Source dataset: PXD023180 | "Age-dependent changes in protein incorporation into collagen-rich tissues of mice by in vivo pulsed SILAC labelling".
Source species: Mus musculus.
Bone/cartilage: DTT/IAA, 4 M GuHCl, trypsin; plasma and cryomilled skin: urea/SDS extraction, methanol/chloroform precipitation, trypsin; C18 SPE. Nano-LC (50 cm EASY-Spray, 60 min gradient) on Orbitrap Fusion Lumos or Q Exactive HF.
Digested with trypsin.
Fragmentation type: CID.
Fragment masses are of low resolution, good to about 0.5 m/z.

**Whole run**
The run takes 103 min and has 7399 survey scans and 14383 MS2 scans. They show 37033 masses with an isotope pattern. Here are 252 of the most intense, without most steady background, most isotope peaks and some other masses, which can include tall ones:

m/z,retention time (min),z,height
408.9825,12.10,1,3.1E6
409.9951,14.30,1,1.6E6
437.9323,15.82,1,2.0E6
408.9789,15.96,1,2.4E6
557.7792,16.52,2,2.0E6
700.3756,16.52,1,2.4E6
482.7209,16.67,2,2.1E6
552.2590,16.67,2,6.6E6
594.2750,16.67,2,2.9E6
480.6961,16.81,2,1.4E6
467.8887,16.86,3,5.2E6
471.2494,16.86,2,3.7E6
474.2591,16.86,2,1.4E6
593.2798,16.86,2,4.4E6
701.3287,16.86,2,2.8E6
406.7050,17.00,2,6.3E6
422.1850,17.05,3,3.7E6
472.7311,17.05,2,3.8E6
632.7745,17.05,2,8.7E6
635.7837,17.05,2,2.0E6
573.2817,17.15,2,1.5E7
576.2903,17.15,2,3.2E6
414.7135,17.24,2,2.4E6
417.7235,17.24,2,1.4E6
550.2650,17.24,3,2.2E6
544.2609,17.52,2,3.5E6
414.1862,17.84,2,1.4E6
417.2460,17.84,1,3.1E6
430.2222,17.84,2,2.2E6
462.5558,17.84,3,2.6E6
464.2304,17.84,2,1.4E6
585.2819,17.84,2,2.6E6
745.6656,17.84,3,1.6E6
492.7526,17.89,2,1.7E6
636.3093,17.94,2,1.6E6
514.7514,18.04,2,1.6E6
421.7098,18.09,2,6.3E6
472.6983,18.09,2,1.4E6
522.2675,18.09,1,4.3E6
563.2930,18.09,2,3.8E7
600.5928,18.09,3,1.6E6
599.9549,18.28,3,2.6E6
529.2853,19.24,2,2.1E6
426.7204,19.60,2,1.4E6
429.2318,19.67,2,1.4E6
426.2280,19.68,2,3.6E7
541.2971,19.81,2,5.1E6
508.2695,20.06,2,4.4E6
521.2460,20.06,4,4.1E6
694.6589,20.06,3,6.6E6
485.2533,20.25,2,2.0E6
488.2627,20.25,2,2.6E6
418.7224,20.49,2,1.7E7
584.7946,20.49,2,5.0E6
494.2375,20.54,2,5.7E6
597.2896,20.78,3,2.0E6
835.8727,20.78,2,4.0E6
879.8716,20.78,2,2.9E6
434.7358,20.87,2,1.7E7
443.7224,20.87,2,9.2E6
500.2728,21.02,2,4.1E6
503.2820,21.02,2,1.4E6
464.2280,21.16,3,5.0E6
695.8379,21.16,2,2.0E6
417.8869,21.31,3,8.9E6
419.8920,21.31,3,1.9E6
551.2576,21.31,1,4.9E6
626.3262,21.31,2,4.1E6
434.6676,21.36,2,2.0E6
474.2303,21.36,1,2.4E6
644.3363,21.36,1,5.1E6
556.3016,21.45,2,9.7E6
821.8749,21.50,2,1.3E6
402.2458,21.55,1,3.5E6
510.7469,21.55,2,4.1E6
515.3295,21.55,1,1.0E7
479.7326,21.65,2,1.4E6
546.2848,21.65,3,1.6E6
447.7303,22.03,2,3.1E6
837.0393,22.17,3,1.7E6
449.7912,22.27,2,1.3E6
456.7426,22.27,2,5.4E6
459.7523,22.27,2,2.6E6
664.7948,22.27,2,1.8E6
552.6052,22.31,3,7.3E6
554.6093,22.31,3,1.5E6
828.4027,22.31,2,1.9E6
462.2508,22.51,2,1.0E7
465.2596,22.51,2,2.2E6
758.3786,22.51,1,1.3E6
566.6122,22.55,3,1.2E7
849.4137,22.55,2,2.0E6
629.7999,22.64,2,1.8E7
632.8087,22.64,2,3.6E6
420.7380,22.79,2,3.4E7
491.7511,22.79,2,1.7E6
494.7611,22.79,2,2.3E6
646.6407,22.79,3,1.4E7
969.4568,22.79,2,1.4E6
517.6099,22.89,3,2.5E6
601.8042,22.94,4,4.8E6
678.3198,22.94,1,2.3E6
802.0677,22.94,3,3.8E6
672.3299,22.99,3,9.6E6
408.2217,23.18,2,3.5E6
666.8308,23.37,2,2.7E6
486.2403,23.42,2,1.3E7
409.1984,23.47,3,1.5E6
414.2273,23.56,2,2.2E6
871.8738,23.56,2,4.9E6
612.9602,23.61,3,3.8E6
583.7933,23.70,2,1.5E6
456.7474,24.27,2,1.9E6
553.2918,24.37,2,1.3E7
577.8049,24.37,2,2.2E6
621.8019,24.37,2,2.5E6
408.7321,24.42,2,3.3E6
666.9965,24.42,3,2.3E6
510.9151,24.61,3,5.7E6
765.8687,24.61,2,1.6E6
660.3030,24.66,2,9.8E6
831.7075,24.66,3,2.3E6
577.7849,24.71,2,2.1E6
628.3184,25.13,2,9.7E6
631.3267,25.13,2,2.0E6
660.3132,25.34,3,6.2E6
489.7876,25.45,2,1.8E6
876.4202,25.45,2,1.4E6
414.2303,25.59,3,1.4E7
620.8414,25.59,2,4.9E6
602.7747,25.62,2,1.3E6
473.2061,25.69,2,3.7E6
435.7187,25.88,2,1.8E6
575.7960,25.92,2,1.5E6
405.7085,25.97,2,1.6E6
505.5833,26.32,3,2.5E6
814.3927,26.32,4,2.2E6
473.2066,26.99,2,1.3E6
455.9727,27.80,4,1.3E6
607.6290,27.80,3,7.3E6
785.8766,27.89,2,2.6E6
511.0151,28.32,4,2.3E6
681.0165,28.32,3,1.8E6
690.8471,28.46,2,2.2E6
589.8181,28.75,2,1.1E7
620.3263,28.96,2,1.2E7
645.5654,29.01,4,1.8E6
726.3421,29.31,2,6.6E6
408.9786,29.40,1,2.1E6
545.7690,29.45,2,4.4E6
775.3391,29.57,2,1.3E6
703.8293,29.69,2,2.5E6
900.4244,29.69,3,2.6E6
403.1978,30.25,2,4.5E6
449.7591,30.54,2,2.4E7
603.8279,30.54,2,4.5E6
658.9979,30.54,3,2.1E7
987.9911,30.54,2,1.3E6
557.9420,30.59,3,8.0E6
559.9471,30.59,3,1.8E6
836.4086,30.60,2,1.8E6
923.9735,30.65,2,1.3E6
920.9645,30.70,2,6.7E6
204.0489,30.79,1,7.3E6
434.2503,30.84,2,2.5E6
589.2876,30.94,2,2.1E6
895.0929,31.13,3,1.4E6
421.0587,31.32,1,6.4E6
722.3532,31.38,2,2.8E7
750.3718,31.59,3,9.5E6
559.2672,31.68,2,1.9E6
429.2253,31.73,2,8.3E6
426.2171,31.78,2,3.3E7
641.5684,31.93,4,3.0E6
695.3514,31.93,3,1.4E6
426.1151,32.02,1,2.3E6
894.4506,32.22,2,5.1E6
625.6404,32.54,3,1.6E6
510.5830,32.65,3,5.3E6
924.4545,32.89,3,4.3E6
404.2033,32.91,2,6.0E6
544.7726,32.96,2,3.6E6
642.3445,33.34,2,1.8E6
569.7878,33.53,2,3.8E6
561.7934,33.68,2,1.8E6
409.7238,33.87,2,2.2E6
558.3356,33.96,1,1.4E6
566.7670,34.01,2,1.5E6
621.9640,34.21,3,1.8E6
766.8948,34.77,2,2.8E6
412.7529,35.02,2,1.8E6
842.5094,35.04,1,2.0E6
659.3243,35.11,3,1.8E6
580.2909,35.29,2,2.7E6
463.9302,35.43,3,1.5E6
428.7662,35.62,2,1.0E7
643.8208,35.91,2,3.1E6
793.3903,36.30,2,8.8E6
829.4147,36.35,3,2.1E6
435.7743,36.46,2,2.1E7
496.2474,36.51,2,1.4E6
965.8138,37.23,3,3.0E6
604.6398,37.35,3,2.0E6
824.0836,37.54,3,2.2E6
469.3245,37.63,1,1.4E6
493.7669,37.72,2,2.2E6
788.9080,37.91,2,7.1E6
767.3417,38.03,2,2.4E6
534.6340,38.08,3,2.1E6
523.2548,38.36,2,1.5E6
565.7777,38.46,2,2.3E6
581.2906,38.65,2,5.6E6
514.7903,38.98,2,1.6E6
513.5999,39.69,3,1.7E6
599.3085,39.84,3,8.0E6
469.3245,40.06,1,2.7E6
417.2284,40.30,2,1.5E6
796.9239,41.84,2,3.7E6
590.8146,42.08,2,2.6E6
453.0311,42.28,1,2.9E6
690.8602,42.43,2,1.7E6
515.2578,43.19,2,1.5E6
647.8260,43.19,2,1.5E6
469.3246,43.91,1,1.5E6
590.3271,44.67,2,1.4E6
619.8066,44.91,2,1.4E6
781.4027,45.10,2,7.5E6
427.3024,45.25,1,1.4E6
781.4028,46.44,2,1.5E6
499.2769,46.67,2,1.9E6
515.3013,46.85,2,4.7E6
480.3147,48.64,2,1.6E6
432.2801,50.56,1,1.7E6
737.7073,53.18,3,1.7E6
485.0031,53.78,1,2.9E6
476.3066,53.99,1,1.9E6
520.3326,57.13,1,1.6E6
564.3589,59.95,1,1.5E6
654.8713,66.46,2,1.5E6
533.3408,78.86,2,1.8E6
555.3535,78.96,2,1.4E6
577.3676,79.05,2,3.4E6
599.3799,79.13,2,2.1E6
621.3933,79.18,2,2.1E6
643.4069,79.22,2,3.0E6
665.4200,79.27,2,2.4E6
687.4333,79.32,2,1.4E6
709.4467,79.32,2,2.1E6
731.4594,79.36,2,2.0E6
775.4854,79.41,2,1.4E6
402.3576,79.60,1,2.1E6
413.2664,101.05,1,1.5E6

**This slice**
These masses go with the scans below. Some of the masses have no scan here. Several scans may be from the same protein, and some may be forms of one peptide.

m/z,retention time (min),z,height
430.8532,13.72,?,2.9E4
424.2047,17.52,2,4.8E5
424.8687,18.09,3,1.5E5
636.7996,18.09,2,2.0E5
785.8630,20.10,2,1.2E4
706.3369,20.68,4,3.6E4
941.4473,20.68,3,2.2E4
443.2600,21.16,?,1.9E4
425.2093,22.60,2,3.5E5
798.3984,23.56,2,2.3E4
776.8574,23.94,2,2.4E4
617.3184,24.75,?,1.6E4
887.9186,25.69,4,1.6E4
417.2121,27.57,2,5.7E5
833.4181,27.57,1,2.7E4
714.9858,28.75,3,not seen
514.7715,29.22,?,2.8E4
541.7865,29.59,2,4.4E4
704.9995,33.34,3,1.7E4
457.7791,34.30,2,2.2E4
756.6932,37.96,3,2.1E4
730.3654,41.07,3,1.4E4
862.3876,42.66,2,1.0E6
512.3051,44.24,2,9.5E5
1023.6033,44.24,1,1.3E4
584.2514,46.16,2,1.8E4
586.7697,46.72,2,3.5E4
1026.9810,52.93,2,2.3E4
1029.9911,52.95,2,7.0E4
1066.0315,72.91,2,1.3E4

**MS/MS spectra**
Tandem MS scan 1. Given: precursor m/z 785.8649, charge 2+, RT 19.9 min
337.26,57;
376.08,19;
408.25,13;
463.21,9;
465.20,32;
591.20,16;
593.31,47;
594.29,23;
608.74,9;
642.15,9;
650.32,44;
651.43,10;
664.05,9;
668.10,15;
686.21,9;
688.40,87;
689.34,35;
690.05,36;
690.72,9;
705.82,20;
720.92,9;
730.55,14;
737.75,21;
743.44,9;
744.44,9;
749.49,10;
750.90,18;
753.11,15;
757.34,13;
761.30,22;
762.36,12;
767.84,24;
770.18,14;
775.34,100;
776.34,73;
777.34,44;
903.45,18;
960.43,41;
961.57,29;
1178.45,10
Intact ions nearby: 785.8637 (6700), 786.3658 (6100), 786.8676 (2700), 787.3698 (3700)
Call: Q(deam)PQAGQGQPSQSGSGR [0.60]; QPQAGQ(deam)GQPSQSGSGR [0.20]; QPQ(deam)AGQGQPSQSGSGR [0.15]
Localization is not certain.
Source protein: Filaggrin family member 2 (Flg2, A0AAA9WWH7)
Annotated peaks under the best match: y4+ 376.08, y5+ 463.21, y6+ 591.20, y8+ 775.34, y9+ 903.45, y10+ 960.43, y13++ 608.74, b7+ 668.10, y8-H2O+ 757.34, b4-H2O+ 408.25, b5-H2O+ 465.20, b6-H2O+ 593.31, b7-H2O+ 650.32, b12-NH3+ 1178.45, b7-H2O+ iso1 651.43, y10+ iso1 961.57

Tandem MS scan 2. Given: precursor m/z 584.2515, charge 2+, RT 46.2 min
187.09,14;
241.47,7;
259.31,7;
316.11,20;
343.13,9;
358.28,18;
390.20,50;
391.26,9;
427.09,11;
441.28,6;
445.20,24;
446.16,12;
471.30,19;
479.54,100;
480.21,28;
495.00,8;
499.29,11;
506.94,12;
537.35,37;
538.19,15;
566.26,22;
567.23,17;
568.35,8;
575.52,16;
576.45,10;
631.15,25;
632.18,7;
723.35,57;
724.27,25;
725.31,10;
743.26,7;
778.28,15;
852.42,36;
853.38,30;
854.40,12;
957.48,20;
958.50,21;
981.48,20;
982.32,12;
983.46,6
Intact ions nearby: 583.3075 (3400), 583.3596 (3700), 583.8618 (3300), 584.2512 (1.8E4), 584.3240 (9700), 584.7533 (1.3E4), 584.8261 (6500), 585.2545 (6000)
Call: DAEEWFNQ(deam)K [0.75]; DAEEWFN(deam)QK [0.25]
Localization is not certain.
Source protein: Keratin, type I cytoskeletal 10 (Krt10, P02535) (or a close relative)
Annotated peaks under the best match: y3+ 390.20, y4+ 537.35, y5+ 723.35, y6+ 852.42, y7+ 981.48, b2+ 187.09, b3+ 316.11, b4+ 445.20, b5+ 631.15, b6+ 778.28, b4-H2O+ or y6++ 427.09, precursor-H2O++ 575.52, y3+ iso1 391.26, y4+ iso1 538.19, b5+ iso1 632.18, y5+ iso1 724.27, y7+ iso1 982.32

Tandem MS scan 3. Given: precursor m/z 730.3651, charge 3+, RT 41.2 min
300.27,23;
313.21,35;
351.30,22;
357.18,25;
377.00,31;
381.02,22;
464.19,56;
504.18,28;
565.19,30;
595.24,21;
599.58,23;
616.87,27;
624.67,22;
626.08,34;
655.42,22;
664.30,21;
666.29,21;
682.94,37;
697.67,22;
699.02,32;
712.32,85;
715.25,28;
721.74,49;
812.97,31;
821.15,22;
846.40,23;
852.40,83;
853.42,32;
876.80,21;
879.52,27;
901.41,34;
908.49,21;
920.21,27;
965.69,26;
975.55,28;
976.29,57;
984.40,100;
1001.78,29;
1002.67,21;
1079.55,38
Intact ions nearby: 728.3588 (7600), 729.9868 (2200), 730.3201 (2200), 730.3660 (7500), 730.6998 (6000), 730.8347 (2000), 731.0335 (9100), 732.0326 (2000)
Call: SK(+6)ELTTEIDSNIEQMSSHK(+6) [0.99]
Source protein: Keratin, type I cytoskeletal 10 (Krt10, P02535) (or a close relative)
Annotated peaks: y3+ 377.00, y5+ 595.24, y7+ 852.40, y9+ 1079.55, y12++ 697.67, y14++ 812.97, y16++ 920.21, y17++ 984.40, b3+ 351.30, b5+ 565.19, b6+ 666.29, b8+ 908.49, y17-H2O++ 975.55, y4+ or b4+ 464.19, y7+ iso1 853.42

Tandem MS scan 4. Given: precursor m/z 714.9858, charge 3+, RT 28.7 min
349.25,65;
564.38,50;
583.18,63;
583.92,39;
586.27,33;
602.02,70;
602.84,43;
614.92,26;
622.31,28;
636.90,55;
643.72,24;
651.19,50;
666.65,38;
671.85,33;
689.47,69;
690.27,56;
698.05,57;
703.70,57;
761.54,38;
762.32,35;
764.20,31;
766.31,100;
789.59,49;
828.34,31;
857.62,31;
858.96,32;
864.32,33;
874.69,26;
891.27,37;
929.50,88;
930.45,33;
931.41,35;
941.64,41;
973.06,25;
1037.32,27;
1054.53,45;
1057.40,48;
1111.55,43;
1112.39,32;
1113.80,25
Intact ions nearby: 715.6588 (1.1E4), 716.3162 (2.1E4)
Call: NHFQSTISGNQYDSSQSSR [0.99]
Source protein: Filaggrin family member 2 (Flg2, A0AAA9WWH7)
Annotated peaks: y3+ 349.25, y5+ 564.38, y6+ 651.19, y7+ 766.31, y8+ 929.50, y9+ 1057.40, y10++ 586.27, y11++ 614.92, b7+ 828.34, b12++ 689.47, b17++ 941.64, y8+ iso1 930.45

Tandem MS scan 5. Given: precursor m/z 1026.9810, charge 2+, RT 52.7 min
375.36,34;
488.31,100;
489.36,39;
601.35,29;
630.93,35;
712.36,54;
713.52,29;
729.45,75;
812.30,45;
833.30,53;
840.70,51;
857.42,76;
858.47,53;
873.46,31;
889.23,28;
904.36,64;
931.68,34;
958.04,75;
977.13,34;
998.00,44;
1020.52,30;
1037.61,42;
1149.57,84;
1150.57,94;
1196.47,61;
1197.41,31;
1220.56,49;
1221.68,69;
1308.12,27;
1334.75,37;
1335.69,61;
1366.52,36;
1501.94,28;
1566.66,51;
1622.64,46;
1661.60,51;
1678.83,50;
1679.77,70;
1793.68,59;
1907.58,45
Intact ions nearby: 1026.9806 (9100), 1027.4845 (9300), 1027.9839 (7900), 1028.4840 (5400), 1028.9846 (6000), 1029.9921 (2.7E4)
Call: AETEC(cam)QNAEYQQLLDIK [0.99]
Source protein: Keratin, type I cytoskeletal 10 (Krt10, P02535) (or a close relative)
Annotated peaks: y3+ 375.36, y4+ 488.31, y5+ 601.35, y6+ 729.45, y7+ 857.42, y8+ 1020.52, y9+ 1149.57, y10+ 1220.56, y11+ 1334.75, y13+ 1622.64, b7+ 833.30, b8+ 904.36, b10+ 1196.47, b14+ 1678.83, b15+ 1793.68, y4+ iso1 489.36, y7+ iso1 858.47, b10+ iso1 1197.41

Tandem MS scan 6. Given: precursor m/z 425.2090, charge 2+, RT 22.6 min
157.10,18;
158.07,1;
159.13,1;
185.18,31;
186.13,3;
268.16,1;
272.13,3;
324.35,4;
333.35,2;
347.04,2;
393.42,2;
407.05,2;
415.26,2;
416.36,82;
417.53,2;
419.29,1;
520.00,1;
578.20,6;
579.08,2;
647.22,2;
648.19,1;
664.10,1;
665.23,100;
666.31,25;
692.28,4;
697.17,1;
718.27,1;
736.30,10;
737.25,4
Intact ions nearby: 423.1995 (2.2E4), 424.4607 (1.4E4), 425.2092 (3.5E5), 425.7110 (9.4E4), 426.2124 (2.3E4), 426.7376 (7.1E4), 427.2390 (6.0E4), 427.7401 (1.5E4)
Call: LASYM(ox)DK(+6) [0.99]
Source protein: Keratin, type I cytoskeletal 10 (Krt10, P02535) (or a close relative)
Annotated peaks: y2+ 268.16, y3+ 415.26, y4+ 578.20, y5+ 665.23, y6+ 736.30, b2+ 185.18, b3+ 272.13, y5-H2O+ 647.22, y5-H2O++ 324.35, a2+ 157.10, precursor-H2O++ 416.36, y4+ iso1 579.08, y5+ iso1 666.31, y6+ iso1 737.25

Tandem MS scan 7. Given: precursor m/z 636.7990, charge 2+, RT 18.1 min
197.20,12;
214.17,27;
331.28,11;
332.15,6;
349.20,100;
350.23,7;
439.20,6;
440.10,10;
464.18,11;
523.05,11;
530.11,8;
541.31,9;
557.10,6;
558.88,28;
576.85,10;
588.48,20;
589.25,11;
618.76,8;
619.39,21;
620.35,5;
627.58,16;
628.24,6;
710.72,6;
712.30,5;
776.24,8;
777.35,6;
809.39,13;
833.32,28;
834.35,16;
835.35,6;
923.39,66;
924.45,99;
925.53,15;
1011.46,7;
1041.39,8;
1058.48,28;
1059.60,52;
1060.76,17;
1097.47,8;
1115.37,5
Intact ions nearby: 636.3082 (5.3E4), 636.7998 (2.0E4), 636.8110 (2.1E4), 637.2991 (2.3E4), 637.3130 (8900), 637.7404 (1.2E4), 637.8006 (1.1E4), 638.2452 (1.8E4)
Call: GRPEGPSQDSSR [0.99]
Source protein: Filaggrin family member 2 (Flg2, A0AAA9WWH7)
Annotated peaks: y3+ 349.20, y4+ 464.18, y7+ 776.24, y8+ 833.32, y10+ 1059.60, y10++ 530.11, b2+ 214.17, b4+ 440.10, b8+ 809.39, b9+ 924.45, b10+ 1011.46, y10-H2O+ 1041.39, b2-NH3+ 197.20, y6-H2O++ or y3-H2O+ 331.28, precursor-H2O++ 627.58, y3+ iso1 350.23, y8+ iso1 834.35, b9+ iso1 925.53, y10+ iso1 1060.76

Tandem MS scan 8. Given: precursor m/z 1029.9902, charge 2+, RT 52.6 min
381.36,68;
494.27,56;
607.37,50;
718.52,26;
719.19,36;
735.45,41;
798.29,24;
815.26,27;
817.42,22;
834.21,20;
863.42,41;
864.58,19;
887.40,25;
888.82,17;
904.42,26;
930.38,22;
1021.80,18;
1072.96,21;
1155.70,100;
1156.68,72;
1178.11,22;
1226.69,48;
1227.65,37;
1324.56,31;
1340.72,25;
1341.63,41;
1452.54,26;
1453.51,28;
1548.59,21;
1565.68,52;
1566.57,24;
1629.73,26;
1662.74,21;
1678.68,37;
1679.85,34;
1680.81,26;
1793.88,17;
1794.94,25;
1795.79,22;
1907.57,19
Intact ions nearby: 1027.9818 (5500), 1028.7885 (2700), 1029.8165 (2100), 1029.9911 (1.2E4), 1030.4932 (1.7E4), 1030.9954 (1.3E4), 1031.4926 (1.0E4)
Relative to scan 5, this peptide measures about 6.02 Da heavier. Recurring here: scan 5's b8+, b14+ and b15+. Shifted by that mass: that scan's y3+ to 381.36, y4+ to 494.27, y5+ to 607.37, y6+ to 735.45, y7+ to 863.42.
Call: AETEC(cam)QNAEYQQLLDIK(+6) [0.99]
Source protein: Keratin, type I cytoskeletal 10 (Krt10, P02535) (or a close relative)
Annotated peaks: y3+ 381.36, y4+ 494.27, y5+ 607.37, y6+ 735.45, y7+ 863.42, y9+ 1155.70, y10+ 1226.69, y11+ 1340.72, y15++ 930.38, b6+ 719.19, b8+ 904.42, b11+ 1324.56, b12+ 1452.54, b13+ 1565.68, b14+ 1678.68, b15+ 1793.88, y6-NH3+ 718.52, b7-H2O+ 815.26, b8-NH3+ 887.40, b13-NH3+ 1548.59, precursor-NH3++ 1021.80, y7+ iso1 864.58, y9+ iso1 1156.68, y10+ iso1 1227.65, b12+ iso1 1453.51, b13+ iso1 1566.57, b14+ iso1 1679.85

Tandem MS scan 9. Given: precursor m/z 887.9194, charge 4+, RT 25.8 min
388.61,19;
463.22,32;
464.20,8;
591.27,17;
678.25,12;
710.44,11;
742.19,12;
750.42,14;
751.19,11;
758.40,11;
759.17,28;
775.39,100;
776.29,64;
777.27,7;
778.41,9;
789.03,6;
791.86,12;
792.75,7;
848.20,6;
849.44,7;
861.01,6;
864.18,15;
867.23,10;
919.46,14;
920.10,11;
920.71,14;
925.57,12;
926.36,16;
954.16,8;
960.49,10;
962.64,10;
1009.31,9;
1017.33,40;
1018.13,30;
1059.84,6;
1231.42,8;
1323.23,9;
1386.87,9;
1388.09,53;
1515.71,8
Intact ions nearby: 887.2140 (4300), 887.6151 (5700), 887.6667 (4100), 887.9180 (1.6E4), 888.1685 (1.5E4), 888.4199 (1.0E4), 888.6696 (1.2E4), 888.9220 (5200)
Call: GSVHGQLVRPQGPSQDSSSQPQDSQGQPSQSGSGR selected as M+1 [0.90]
Source protein: Filaggrin family member 2 (Flg2, A0AAA9WWH7)
Annotated peaks: y5+ 463.22, y6+ 591.27, y7+ 678.25, y8+ 775.39, y10+ 960.49, y15+ 1515.71, b8+ 778.41, b20++ 1017.33, b23+++ 791.86, b26++ 1323.23, a8+ 750.42, y15++ or y8-NH3+ 758.40, y5+ iso1 464.20, y8+ iso1 776.29

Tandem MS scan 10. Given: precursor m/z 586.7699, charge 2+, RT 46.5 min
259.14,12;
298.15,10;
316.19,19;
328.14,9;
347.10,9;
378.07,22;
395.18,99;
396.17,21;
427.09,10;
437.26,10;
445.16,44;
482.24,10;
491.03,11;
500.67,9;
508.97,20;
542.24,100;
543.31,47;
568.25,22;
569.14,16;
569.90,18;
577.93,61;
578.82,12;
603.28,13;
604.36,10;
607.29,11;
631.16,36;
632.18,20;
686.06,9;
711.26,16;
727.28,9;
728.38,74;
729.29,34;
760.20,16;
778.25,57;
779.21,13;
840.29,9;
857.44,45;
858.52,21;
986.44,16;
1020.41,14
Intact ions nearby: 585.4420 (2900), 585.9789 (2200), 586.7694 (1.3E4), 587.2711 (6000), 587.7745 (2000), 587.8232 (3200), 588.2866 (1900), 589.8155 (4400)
Call: DAEEWFNQK(+6) [0.95]
Source protein: Keratin, type I cytoskeletal 10 (Krt10, P02535) (or a close relative)
Annotated peaks: y3+ 395.18, y4+ 542.24, y5+ 728.38, y6+ 857.44, y7+ 986.44, b3+ 316.19, b4+ 445.16, b5+ 631.16, b6+ 778.25, b8+ 1020.41, b3-H2O+ 298.15, b4-H2O+ 427.09, b6-H2O+ 760.20, a5+ 603.28, precursor-H2O++ 577.93, y3+ iso1 396.17, y4+ iso1 543.31, y5+ iso1 729.29, b6+ iso1 779.21, y6+ iso1 858.52

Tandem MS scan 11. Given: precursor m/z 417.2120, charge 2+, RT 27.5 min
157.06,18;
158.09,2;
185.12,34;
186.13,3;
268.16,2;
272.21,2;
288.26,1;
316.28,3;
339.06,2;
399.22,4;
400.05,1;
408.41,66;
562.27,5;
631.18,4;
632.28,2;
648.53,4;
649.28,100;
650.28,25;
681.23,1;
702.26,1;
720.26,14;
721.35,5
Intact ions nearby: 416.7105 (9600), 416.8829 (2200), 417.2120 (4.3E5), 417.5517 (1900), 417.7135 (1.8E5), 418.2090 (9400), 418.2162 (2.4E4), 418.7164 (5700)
Compared with scan 6, the neutral mass is about 15.99 Da lighter. Shared peaks include scan 6's b2+, b3+ and y2+. Shifted by that mass: scan 6's y3+ to 399.22, y4+ to 562.27, y5+ to 649.28, y6+ to 720.26.
Call: LASYMDK(+6) [0.99]
Source protein: Keratin, type I cytoskeletal 10 (Krt10, P02535) (or a close relative)
Annotated peaks: y2+ 268.16, y3+ 399.22, y4+ 562.27, y5+ 649.28, y6+ 720.26, b2+ 185.12, b3+ 272.21, b6+ 681.23, y5-H2O+ 631.18, y5-H2O++ 316.28, a2+ 157.06, precursor-H2O++ 408.41, y3+ iso1 400.05, y5+ iso1 650.28, y6+ iso1 721.35

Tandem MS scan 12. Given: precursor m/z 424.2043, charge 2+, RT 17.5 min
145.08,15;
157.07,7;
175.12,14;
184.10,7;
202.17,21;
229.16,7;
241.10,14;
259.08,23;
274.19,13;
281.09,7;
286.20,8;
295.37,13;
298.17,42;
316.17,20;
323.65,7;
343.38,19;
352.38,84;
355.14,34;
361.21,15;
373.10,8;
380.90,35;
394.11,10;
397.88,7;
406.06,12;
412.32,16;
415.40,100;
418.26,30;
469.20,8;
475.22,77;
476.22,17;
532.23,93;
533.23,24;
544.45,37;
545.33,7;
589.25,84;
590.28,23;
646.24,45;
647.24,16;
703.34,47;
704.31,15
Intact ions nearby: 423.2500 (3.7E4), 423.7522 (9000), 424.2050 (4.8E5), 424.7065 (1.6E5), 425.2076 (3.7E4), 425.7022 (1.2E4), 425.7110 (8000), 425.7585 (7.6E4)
Call: SGGGGGGGSVR [0.99]
Source protein: Keratin, type I cytoskeletal 10 (Krt10, P02535) (or a close relative)
Annotated peaks: y1+ 175.12, y2+ 274.19, y3+ 361.21, y4+ 418.26, y5+ 475.22, y6+ 532.23, y7+ 589.25, y7++ 295.37, y8+ 646.24, y8++ 323.65, y9+ 703.34, y9++ 352.38, y10++ 380.90, b2+ 145.08, b3+ 202.17, b4+ 259.08, b5+ 316.17, b6+ 373.10, y1-H2O+ 157.07, y5-H2O++ 229.16, y7-H2O++ 286.20, b3-H2O+ 184.10, b4-H2O+ 241.10, b6-H2O+ 355.14, b8-H2O+ 469.20, precursor-H2O++ 415.40, y5+ iso1 476.22, y6+ iso1 533.23, y7+ iso1 590.28, y8+ iso1 647.24, y9+ iso1 704.31

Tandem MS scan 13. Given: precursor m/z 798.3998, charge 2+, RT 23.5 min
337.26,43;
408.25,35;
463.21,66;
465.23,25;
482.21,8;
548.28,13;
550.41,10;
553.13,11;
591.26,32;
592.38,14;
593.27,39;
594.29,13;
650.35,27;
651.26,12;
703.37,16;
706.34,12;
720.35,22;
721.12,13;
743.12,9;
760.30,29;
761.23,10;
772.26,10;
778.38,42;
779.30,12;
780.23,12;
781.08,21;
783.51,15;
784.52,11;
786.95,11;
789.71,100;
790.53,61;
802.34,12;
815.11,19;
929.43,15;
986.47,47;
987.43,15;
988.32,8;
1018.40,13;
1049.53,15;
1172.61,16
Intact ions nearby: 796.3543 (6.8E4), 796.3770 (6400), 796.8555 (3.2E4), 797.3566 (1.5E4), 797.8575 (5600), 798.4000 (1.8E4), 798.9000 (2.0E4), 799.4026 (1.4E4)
Call: QPQAGQGQPLQSGSGR [0.90]
Source protein: Filaggrin family member 2 (Flg2, A0AAA9WWH7)
Annotated peaks: y5+ 463.21, y6+ 591.26, y9+ 929.43, y10+ 986.47, b5+ 482.21, b3-NH3+ 337.26, b4-NH3+ 408.25, b6-NH3+ 593.27, b7-NH3+ 650.35, b8-NH3+ 778.38, b5-NH3+ or y9++ 465.23, precursor-H2O++ 789.71, b6-NH3+ iso1 594.29, b7-NH3+ iso1 651.26, b8-NH3+ iso1 779.30

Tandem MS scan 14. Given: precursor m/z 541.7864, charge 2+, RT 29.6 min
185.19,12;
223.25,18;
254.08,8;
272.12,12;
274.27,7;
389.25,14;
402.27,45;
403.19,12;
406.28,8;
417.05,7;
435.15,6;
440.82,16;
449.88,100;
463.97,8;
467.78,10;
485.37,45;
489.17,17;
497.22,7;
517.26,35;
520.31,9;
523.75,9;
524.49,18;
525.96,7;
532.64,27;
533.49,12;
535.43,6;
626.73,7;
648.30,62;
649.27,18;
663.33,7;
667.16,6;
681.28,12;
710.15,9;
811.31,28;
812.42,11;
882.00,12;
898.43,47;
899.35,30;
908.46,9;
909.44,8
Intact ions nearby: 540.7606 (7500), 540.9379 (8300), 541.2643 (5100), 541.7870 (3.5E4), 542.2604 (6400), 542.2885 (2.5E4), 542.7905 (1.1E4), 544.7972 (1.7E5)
Compared with scan 11, this peptide measures about 249.15 Da heavier. Recurring here: scan 11's b2+, b3+ and b6+. Shifted by that mass: that scan's y2+ to 517.26 (y4+ here), y3+ to 648.30 (y5+ here), y4+ to 811.31 (y6+ here), y5+ to 898.43 (y7+ here).
Call: LASYMDKVR [0.99]
Source protein: Keratin, type I cytoskeletal 10 (Krt10, P02535) (or a close relative)
Annotated peaks: y2+ 274.27, y3+ 402.27, y4+ 517.26, y5+ 648.30, y6+ 811.31, y6++ 406.28, y7+ 898.43, y7++ 449.88, y8++ 485.37, b2+ 185.19, b3+ 272.12, b4+ 435.15, b6+ 681.28, b8+ 908.46, y7-H2O++ 440.82, b3-H2O+ 254.08, b4-H2O+ 417.05, b6-H2O+ 663.33, precursor-H2O++ 532.64, y3+ iso1 403.19, y5+ iso1 649.27, y6+ iso1 812.42, y7+ iso1 899.35

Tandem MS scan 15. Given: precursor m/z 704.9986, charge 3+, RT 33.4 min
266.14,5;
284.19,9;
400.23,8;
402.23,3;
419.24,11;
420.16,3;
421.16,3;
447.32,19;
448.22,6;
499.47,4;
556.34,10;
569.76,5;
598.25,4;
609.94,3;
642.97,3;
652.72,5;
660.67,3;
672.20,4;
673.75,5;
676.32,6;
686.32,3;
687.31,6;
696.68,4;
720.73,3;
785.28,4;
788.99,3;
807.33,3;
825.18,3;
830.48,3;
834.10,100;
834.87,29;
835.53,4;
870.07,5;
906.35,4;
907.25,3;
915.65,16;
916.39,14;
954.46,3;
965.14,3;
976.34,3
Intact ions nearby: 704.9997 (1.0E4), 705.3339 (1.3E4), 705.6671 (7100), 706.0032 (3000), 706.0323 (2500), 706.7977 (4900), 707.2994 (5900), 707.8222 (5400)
Call: SPVYPESSEGEEHSVVPQR [0.99]
Source protein: Filaggrin family member 2 (Flg2, A0AAA9WWH7)
Annotated peaks: y3+ 400.23, y4+ 499.47, y15++ 834.10, y15+++ 556.34, y16++ 915.65, y17++ 965.14, b3+ 284.19, b4+ 447.32, b9+ 976.34, b3-H2O+ 266.14, a4+ 419.24, b4+ iso1 448.22

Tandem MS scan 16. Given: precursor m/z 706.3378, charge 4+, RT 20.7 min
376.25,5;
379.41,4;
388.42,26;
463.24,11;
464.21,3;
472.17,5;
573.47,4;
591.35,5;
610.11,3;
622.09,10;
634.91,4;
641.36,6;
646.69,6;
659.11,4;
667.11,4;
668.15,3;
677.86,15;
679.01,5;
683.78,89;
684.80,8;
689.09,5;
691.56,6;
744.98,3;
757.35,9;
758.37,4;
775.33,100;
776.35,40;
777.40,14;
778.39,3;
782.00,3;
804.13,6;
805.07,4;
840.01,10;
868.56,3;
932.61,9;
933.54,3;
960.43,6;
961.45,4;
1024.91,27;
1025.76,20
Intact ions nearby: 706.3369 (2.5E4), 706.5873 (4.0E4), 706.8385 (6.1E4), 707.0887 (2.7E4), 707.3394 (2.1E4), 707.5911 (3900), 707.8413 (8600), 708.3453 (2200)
Call: GRPQGPSQDSSRQPQAGQGQPSQSGSGR [0.90]
Source protein: Filaggrin family member 2 (Flg2, A0AAA9WWH7)
Annotated peaks: y4+ 376.25, y5+ 463.24, y6+ 591.35, y8+ 775.33, y8++ 388.42, b15++ 804.13, b20++ 1024.91, b20+++ 683.78, y8-H2O+ 757.35, y5+ iso1 464.21, y8+ iso1 776.35

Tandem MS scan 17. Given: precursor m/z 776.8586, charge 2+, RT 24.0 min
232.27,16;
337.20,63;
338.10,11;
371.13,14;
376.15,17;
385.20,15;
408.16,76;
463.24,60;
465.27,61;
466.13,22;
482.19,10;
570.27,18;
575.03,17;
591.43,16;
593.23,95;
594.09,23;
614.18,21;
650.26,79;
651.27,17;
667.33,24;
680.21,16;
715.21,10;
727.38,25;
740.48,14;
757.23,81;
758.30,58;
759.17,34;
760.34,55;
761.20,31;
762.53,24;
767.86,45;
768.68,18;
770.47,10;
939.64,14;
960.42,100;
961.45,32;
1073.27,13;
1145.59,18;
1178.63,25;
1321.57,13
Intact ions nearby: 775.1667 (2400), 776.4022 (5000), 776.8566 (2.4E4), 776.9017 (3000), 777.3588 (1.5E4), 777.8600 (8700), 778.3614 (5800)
Against scan 16, the neutral mass is about 1269.62 Da lighter. The peaks in common include scan 16's y4+, y5+ and y6+.
Call: (pyro)-QPQAGQGQPSQSGSGR [0.99]
Source protein: Filaggrin family member 2 (Flg2, A0AAA9WWH7)
Annotated peaks: y2+ 232.27, y4+ 376.15, y5+ 463.24, y6+ 591.43, y10+ 960.42, y12+ 1145.59, b3+ 337.20, b4+ 408.16, b5+ 465.27, b6+ 593.23, b7+ 650.26, b14+ 1321.57, b8-H2O+ 760.34, precursor-H2O++ 767.86, b5+ iso1 466.13, b6+ iso1 594.09, b7+ iso1 651.27, b8-H2O+ iso1 761.20, y10+ iso1 961.45

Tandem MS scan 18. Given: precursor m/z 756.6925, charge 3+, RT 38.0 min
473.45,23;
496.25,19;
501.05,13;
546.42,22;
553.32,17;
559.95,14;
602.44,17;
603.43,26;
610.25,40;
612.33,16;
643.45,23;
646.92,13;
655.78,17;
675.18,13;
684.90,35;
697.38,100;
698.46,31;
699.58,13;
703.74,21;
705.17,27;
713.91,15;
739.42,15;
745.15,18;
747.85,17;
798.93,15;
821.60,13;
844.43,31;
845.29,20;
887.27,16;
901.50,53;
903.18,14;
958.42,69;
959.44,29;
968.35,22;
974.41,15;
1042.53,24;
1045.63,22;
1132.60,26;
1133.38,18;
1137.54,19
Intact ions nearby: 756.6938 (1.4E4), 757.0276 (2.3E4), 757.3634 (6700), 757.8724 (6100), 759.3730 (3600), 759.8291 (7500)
Call: VSSTR(me)GSLGGGYSSGGFSGGSFSR [0.30]
Source protein: Keratin, type I cytoskeletal 10 (Krt10, P02535) (or a close relative), if the peptide is right
Annotated peaks: y4+ 496.25, y5+ 553.32, y6+ 610.25, y7+ 697.38, y8+ 844.43, y9+ 901.50, y10+ 958.42, y11+ 1045.63, y12+ 1132.60, b6+ 602.44, b13++ 612.33, b14++ 655.78, b20++ 887.27, b12-H2O++ 559.95, b13-H2O++ 603.43, b14-H2O++ 646.92, y7+ iso1 698.46, y8+ iso1 845.29, y10+ iso1 959.44

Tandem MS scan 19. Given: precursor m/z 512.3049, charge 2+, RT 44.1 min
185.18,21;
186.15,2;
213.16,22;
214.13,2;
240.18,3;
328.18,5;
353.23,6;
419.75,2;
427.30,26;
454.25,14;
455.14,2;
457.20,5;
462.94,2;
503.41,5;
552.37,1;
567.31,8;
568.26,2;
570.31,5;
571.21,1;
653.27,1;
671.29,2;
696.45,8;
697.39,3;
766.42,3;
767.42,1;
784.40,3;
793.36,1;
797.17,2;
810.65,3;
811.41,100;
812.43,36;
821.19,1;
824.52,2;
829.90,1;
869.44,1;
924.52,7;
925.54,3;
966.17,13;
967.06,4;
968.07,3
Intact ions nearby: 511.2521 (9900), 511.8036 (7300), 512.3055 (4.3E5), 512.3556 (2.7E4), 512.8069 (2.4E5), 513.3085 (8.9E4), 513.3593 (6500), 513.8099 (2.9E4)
Call: VLDELTLSK(+6) [0.99]
Source protein: Keratin, type I cytoskeletal 10 (Krt10, P02535) (or a close relative)
Annotated peaks: y2+ 240.18, y3+ 353.23, y4+ 454.25, y5+ 567.31, y6+ 696.45, y7+ 811.41, y8+ 924.52, y8++ 462.94, b2+ 213.16, b3+ 328.18, b4+ 457.20, b5+ 570.31, b6+ 671.29, b7+ 784.40, b7-H2O+ 766.42, a2+ 185.18, precursor-H2O++ 503.41, y4+ iso1 455.14, y5+ iso1 568.26, b5+ iso1 571.21, y6+ iso1 697.39, y7+ iso1 812.43, y8+ iso1 925.54

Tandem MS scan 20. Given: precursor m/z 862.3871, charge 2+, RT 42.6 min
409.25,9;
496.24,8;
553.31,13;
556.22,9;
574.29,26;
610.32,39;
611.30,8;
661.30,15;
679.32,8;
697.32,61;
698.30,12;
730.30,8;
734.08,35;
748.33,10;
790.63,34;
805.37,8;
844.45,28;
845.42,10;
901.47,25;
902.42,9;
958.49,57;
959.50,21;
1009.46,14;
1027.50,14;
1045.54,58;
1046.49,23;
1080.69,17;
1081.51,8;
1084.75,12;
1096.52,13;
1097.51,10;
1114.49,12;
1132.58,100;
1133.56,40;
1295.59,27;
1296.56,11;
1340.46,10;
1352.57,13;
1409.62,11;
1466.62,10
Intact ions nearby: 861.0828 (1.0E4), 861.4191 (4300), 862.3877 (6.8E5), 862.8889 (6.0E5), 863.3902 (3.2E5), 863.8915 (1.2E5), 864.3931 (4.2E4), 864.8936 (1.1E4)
Call: GSLGGGYSSGGFSGGSFSR [0.99]
Source protein: Keratin, type I cytoskeletal 10 (Krt10, P02535) (or a close relative)
Annotated peaks: y3+ 409.25, y4+ 496.24, y5+ 553.31, y6+ 610.32, y7+ 697.32, y8+ 844.45, y9+ 901.47, y10+ 958.49, y11+ 1045.54, y12+ 1132.58, y13+ 1295.59, y14+ 1352.57, y15+ 1409.62, y16+ 1466.62, y16++ 734.08, y17++ 790.63, b8+ 679.32, b12+ 1027.50, b13+ 1114.49, b7-H2O+ 574.29, b8-H2O+ 661.30, b9-H2O+ 748.33, b10-H2O+ 805.37, b12-H2O+ 1009.46, b13-H2O+ 1096.52, y6+ iso1 611.30, y7+ iso1 698.30, y8+ iso1 845.42, y9+ iso1 902.42, y10+ iso1 959.50, y11+ iso1 1046.49, b13-H2O+ iso1 1097.51, y12+ iso1 1133.56, y13+ iso1 1296.56

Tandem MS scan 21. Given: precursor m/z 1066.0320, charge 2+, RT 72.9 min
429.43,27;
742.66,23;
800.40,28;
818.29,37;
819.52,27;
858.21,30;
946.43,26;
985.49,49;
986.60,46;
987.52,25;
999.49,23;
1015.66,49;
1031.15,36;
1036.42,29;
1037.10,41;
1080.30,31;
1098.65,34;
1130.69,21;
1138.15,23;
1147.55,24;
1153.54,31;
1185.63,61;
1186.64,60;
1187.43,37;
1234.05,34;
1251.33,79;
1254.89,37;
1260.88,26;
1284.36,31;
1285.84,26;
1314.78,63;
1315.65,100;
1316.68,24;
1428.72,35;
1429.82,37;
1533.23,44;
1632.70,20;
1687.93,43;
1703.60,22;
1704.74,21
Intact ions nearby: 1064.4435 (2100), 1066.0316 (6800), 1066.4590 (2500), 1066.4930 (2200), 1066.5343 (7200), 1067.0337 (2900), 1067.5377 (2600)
Call: SDLEMQIESLNEELAYLK(+6) [0.90]
Source protein: Keratin, type I cytoskeletal 10 (Krt10, P02535) (or a close relative)
Annotated peaks: y3+ 429.43, y6+ 742.66, y8+ 985.49, y9+ 1098.65, y10+ 1185.63, y11+ 1314.78, b8+ 946.43, b11+ 1260.88, b7-NH3+ 800.40

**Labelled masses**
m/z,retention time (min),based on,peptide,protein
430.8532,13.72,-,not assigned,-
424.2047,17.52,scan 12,SGGGGGGGSVR,Krt10 (or a close relative)
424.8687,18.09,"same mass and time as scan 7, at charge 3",GRPEGPSQDSSR,Flg2
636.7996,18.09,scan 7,GRPEGPSQDSSR,Flg2
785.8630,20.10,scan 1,Q(deam)PQAGQGQPSQSGSGR (site uncertain),Flg2
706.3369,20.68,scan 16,GRPQGPSQDSSRQPQAGQGQPSQSGSGR,Flg2
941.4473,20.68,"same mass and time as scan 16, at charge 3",GRPQGPSQDSSRQPQAGQGQPSQSGSGR,Flg2
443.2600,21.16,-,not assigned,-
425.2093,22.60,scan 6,LASYM(ox)DK(+6),Krt10 (or a close relative)
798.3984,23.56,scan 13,QPQAGQGQPLQSGSGR,Flg2
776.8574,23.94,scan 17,(pyro)-QPQAGQGQPSQSGSGR,Flg2
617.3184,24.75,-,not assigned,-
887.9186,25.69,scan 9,GSVHGQLVRPQGPSQDSSSQPQDSQGQPSQSGSGR selected as M+1,Flg2
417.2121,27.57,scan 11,LASYMDK(+6),Krt10 (or a close relative)
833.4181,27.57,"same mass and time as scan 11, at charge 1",LASYMDK(+6),Krt10 (or a close relative)
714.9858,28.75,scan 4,NHFQSTISGNQYDSSQSSR,Flg2
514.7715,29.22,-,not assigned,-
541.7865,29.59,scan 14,LASYMDKVR,Krt10 (or a close relative)
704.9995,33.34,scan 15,SPVYPESSEGEEHSVVPQR,Flg2
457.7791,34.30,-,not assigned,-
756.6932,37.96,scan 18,VSSTR(me)GSLGGGYSSGGFSGGSFSR (only a guess),"Krt10 (or a close relative), if the peptide is right"
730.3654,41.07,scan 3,SK(+6)ELTTEIDSNIEQMSSHK(+6),Krt10 (or a close relative)
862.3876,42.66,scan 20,GSLGGGYSSGGFSGGSFSR,Krt10 (or a close relative)
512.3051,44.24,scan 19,VLDELTLSK(+6),Krt10 (or a close relative)
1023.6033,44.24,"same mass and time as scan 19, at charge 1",VLDELTLSK(+6),Krt10 (or a close relative)
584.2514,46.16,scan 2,DAEEWFNQ(deam)K (site uncertain),Krt10 (or a close relative)
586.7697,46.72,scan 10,DAEEWFNQK(+6),Krt10 (or a close relative)
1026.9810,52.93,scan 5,AETEC(cam)QNAEYQQLLDIK,Krt10 (or a close relative)
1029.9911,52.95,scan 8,AETEC(cam)QNAEYQQLLDIK(+6),Krt10 (or a close relative)
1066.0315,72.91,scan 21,SDLEMQIESLNEELAYLK(+6),Krt10 (or a close relative)

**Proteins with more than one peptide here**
- Scans 1, 4, 7, 9, 13, 15, 16 and 17: 7 peptides of Filaggrin family member 2 (Flg2, A0AAA9WWH7). These scans cover residues 1062-1089, 3750-3768, 3890-3905, 4660-4671, 5665-5699 and 6406-6424 of its 6708 residues.
- Scans 2, 3, 5, 6, 8, 10, 11, 12, 14, 19, 20 and 21: 9 peptides of Keratin, type I cytoskeletal 10 (Krt10, P02535). These scans cover residues 17-27, 33-51, 155-163, 256-282, 333-360 and 421-437 of its 570 residues. Scan 18 may belong here too.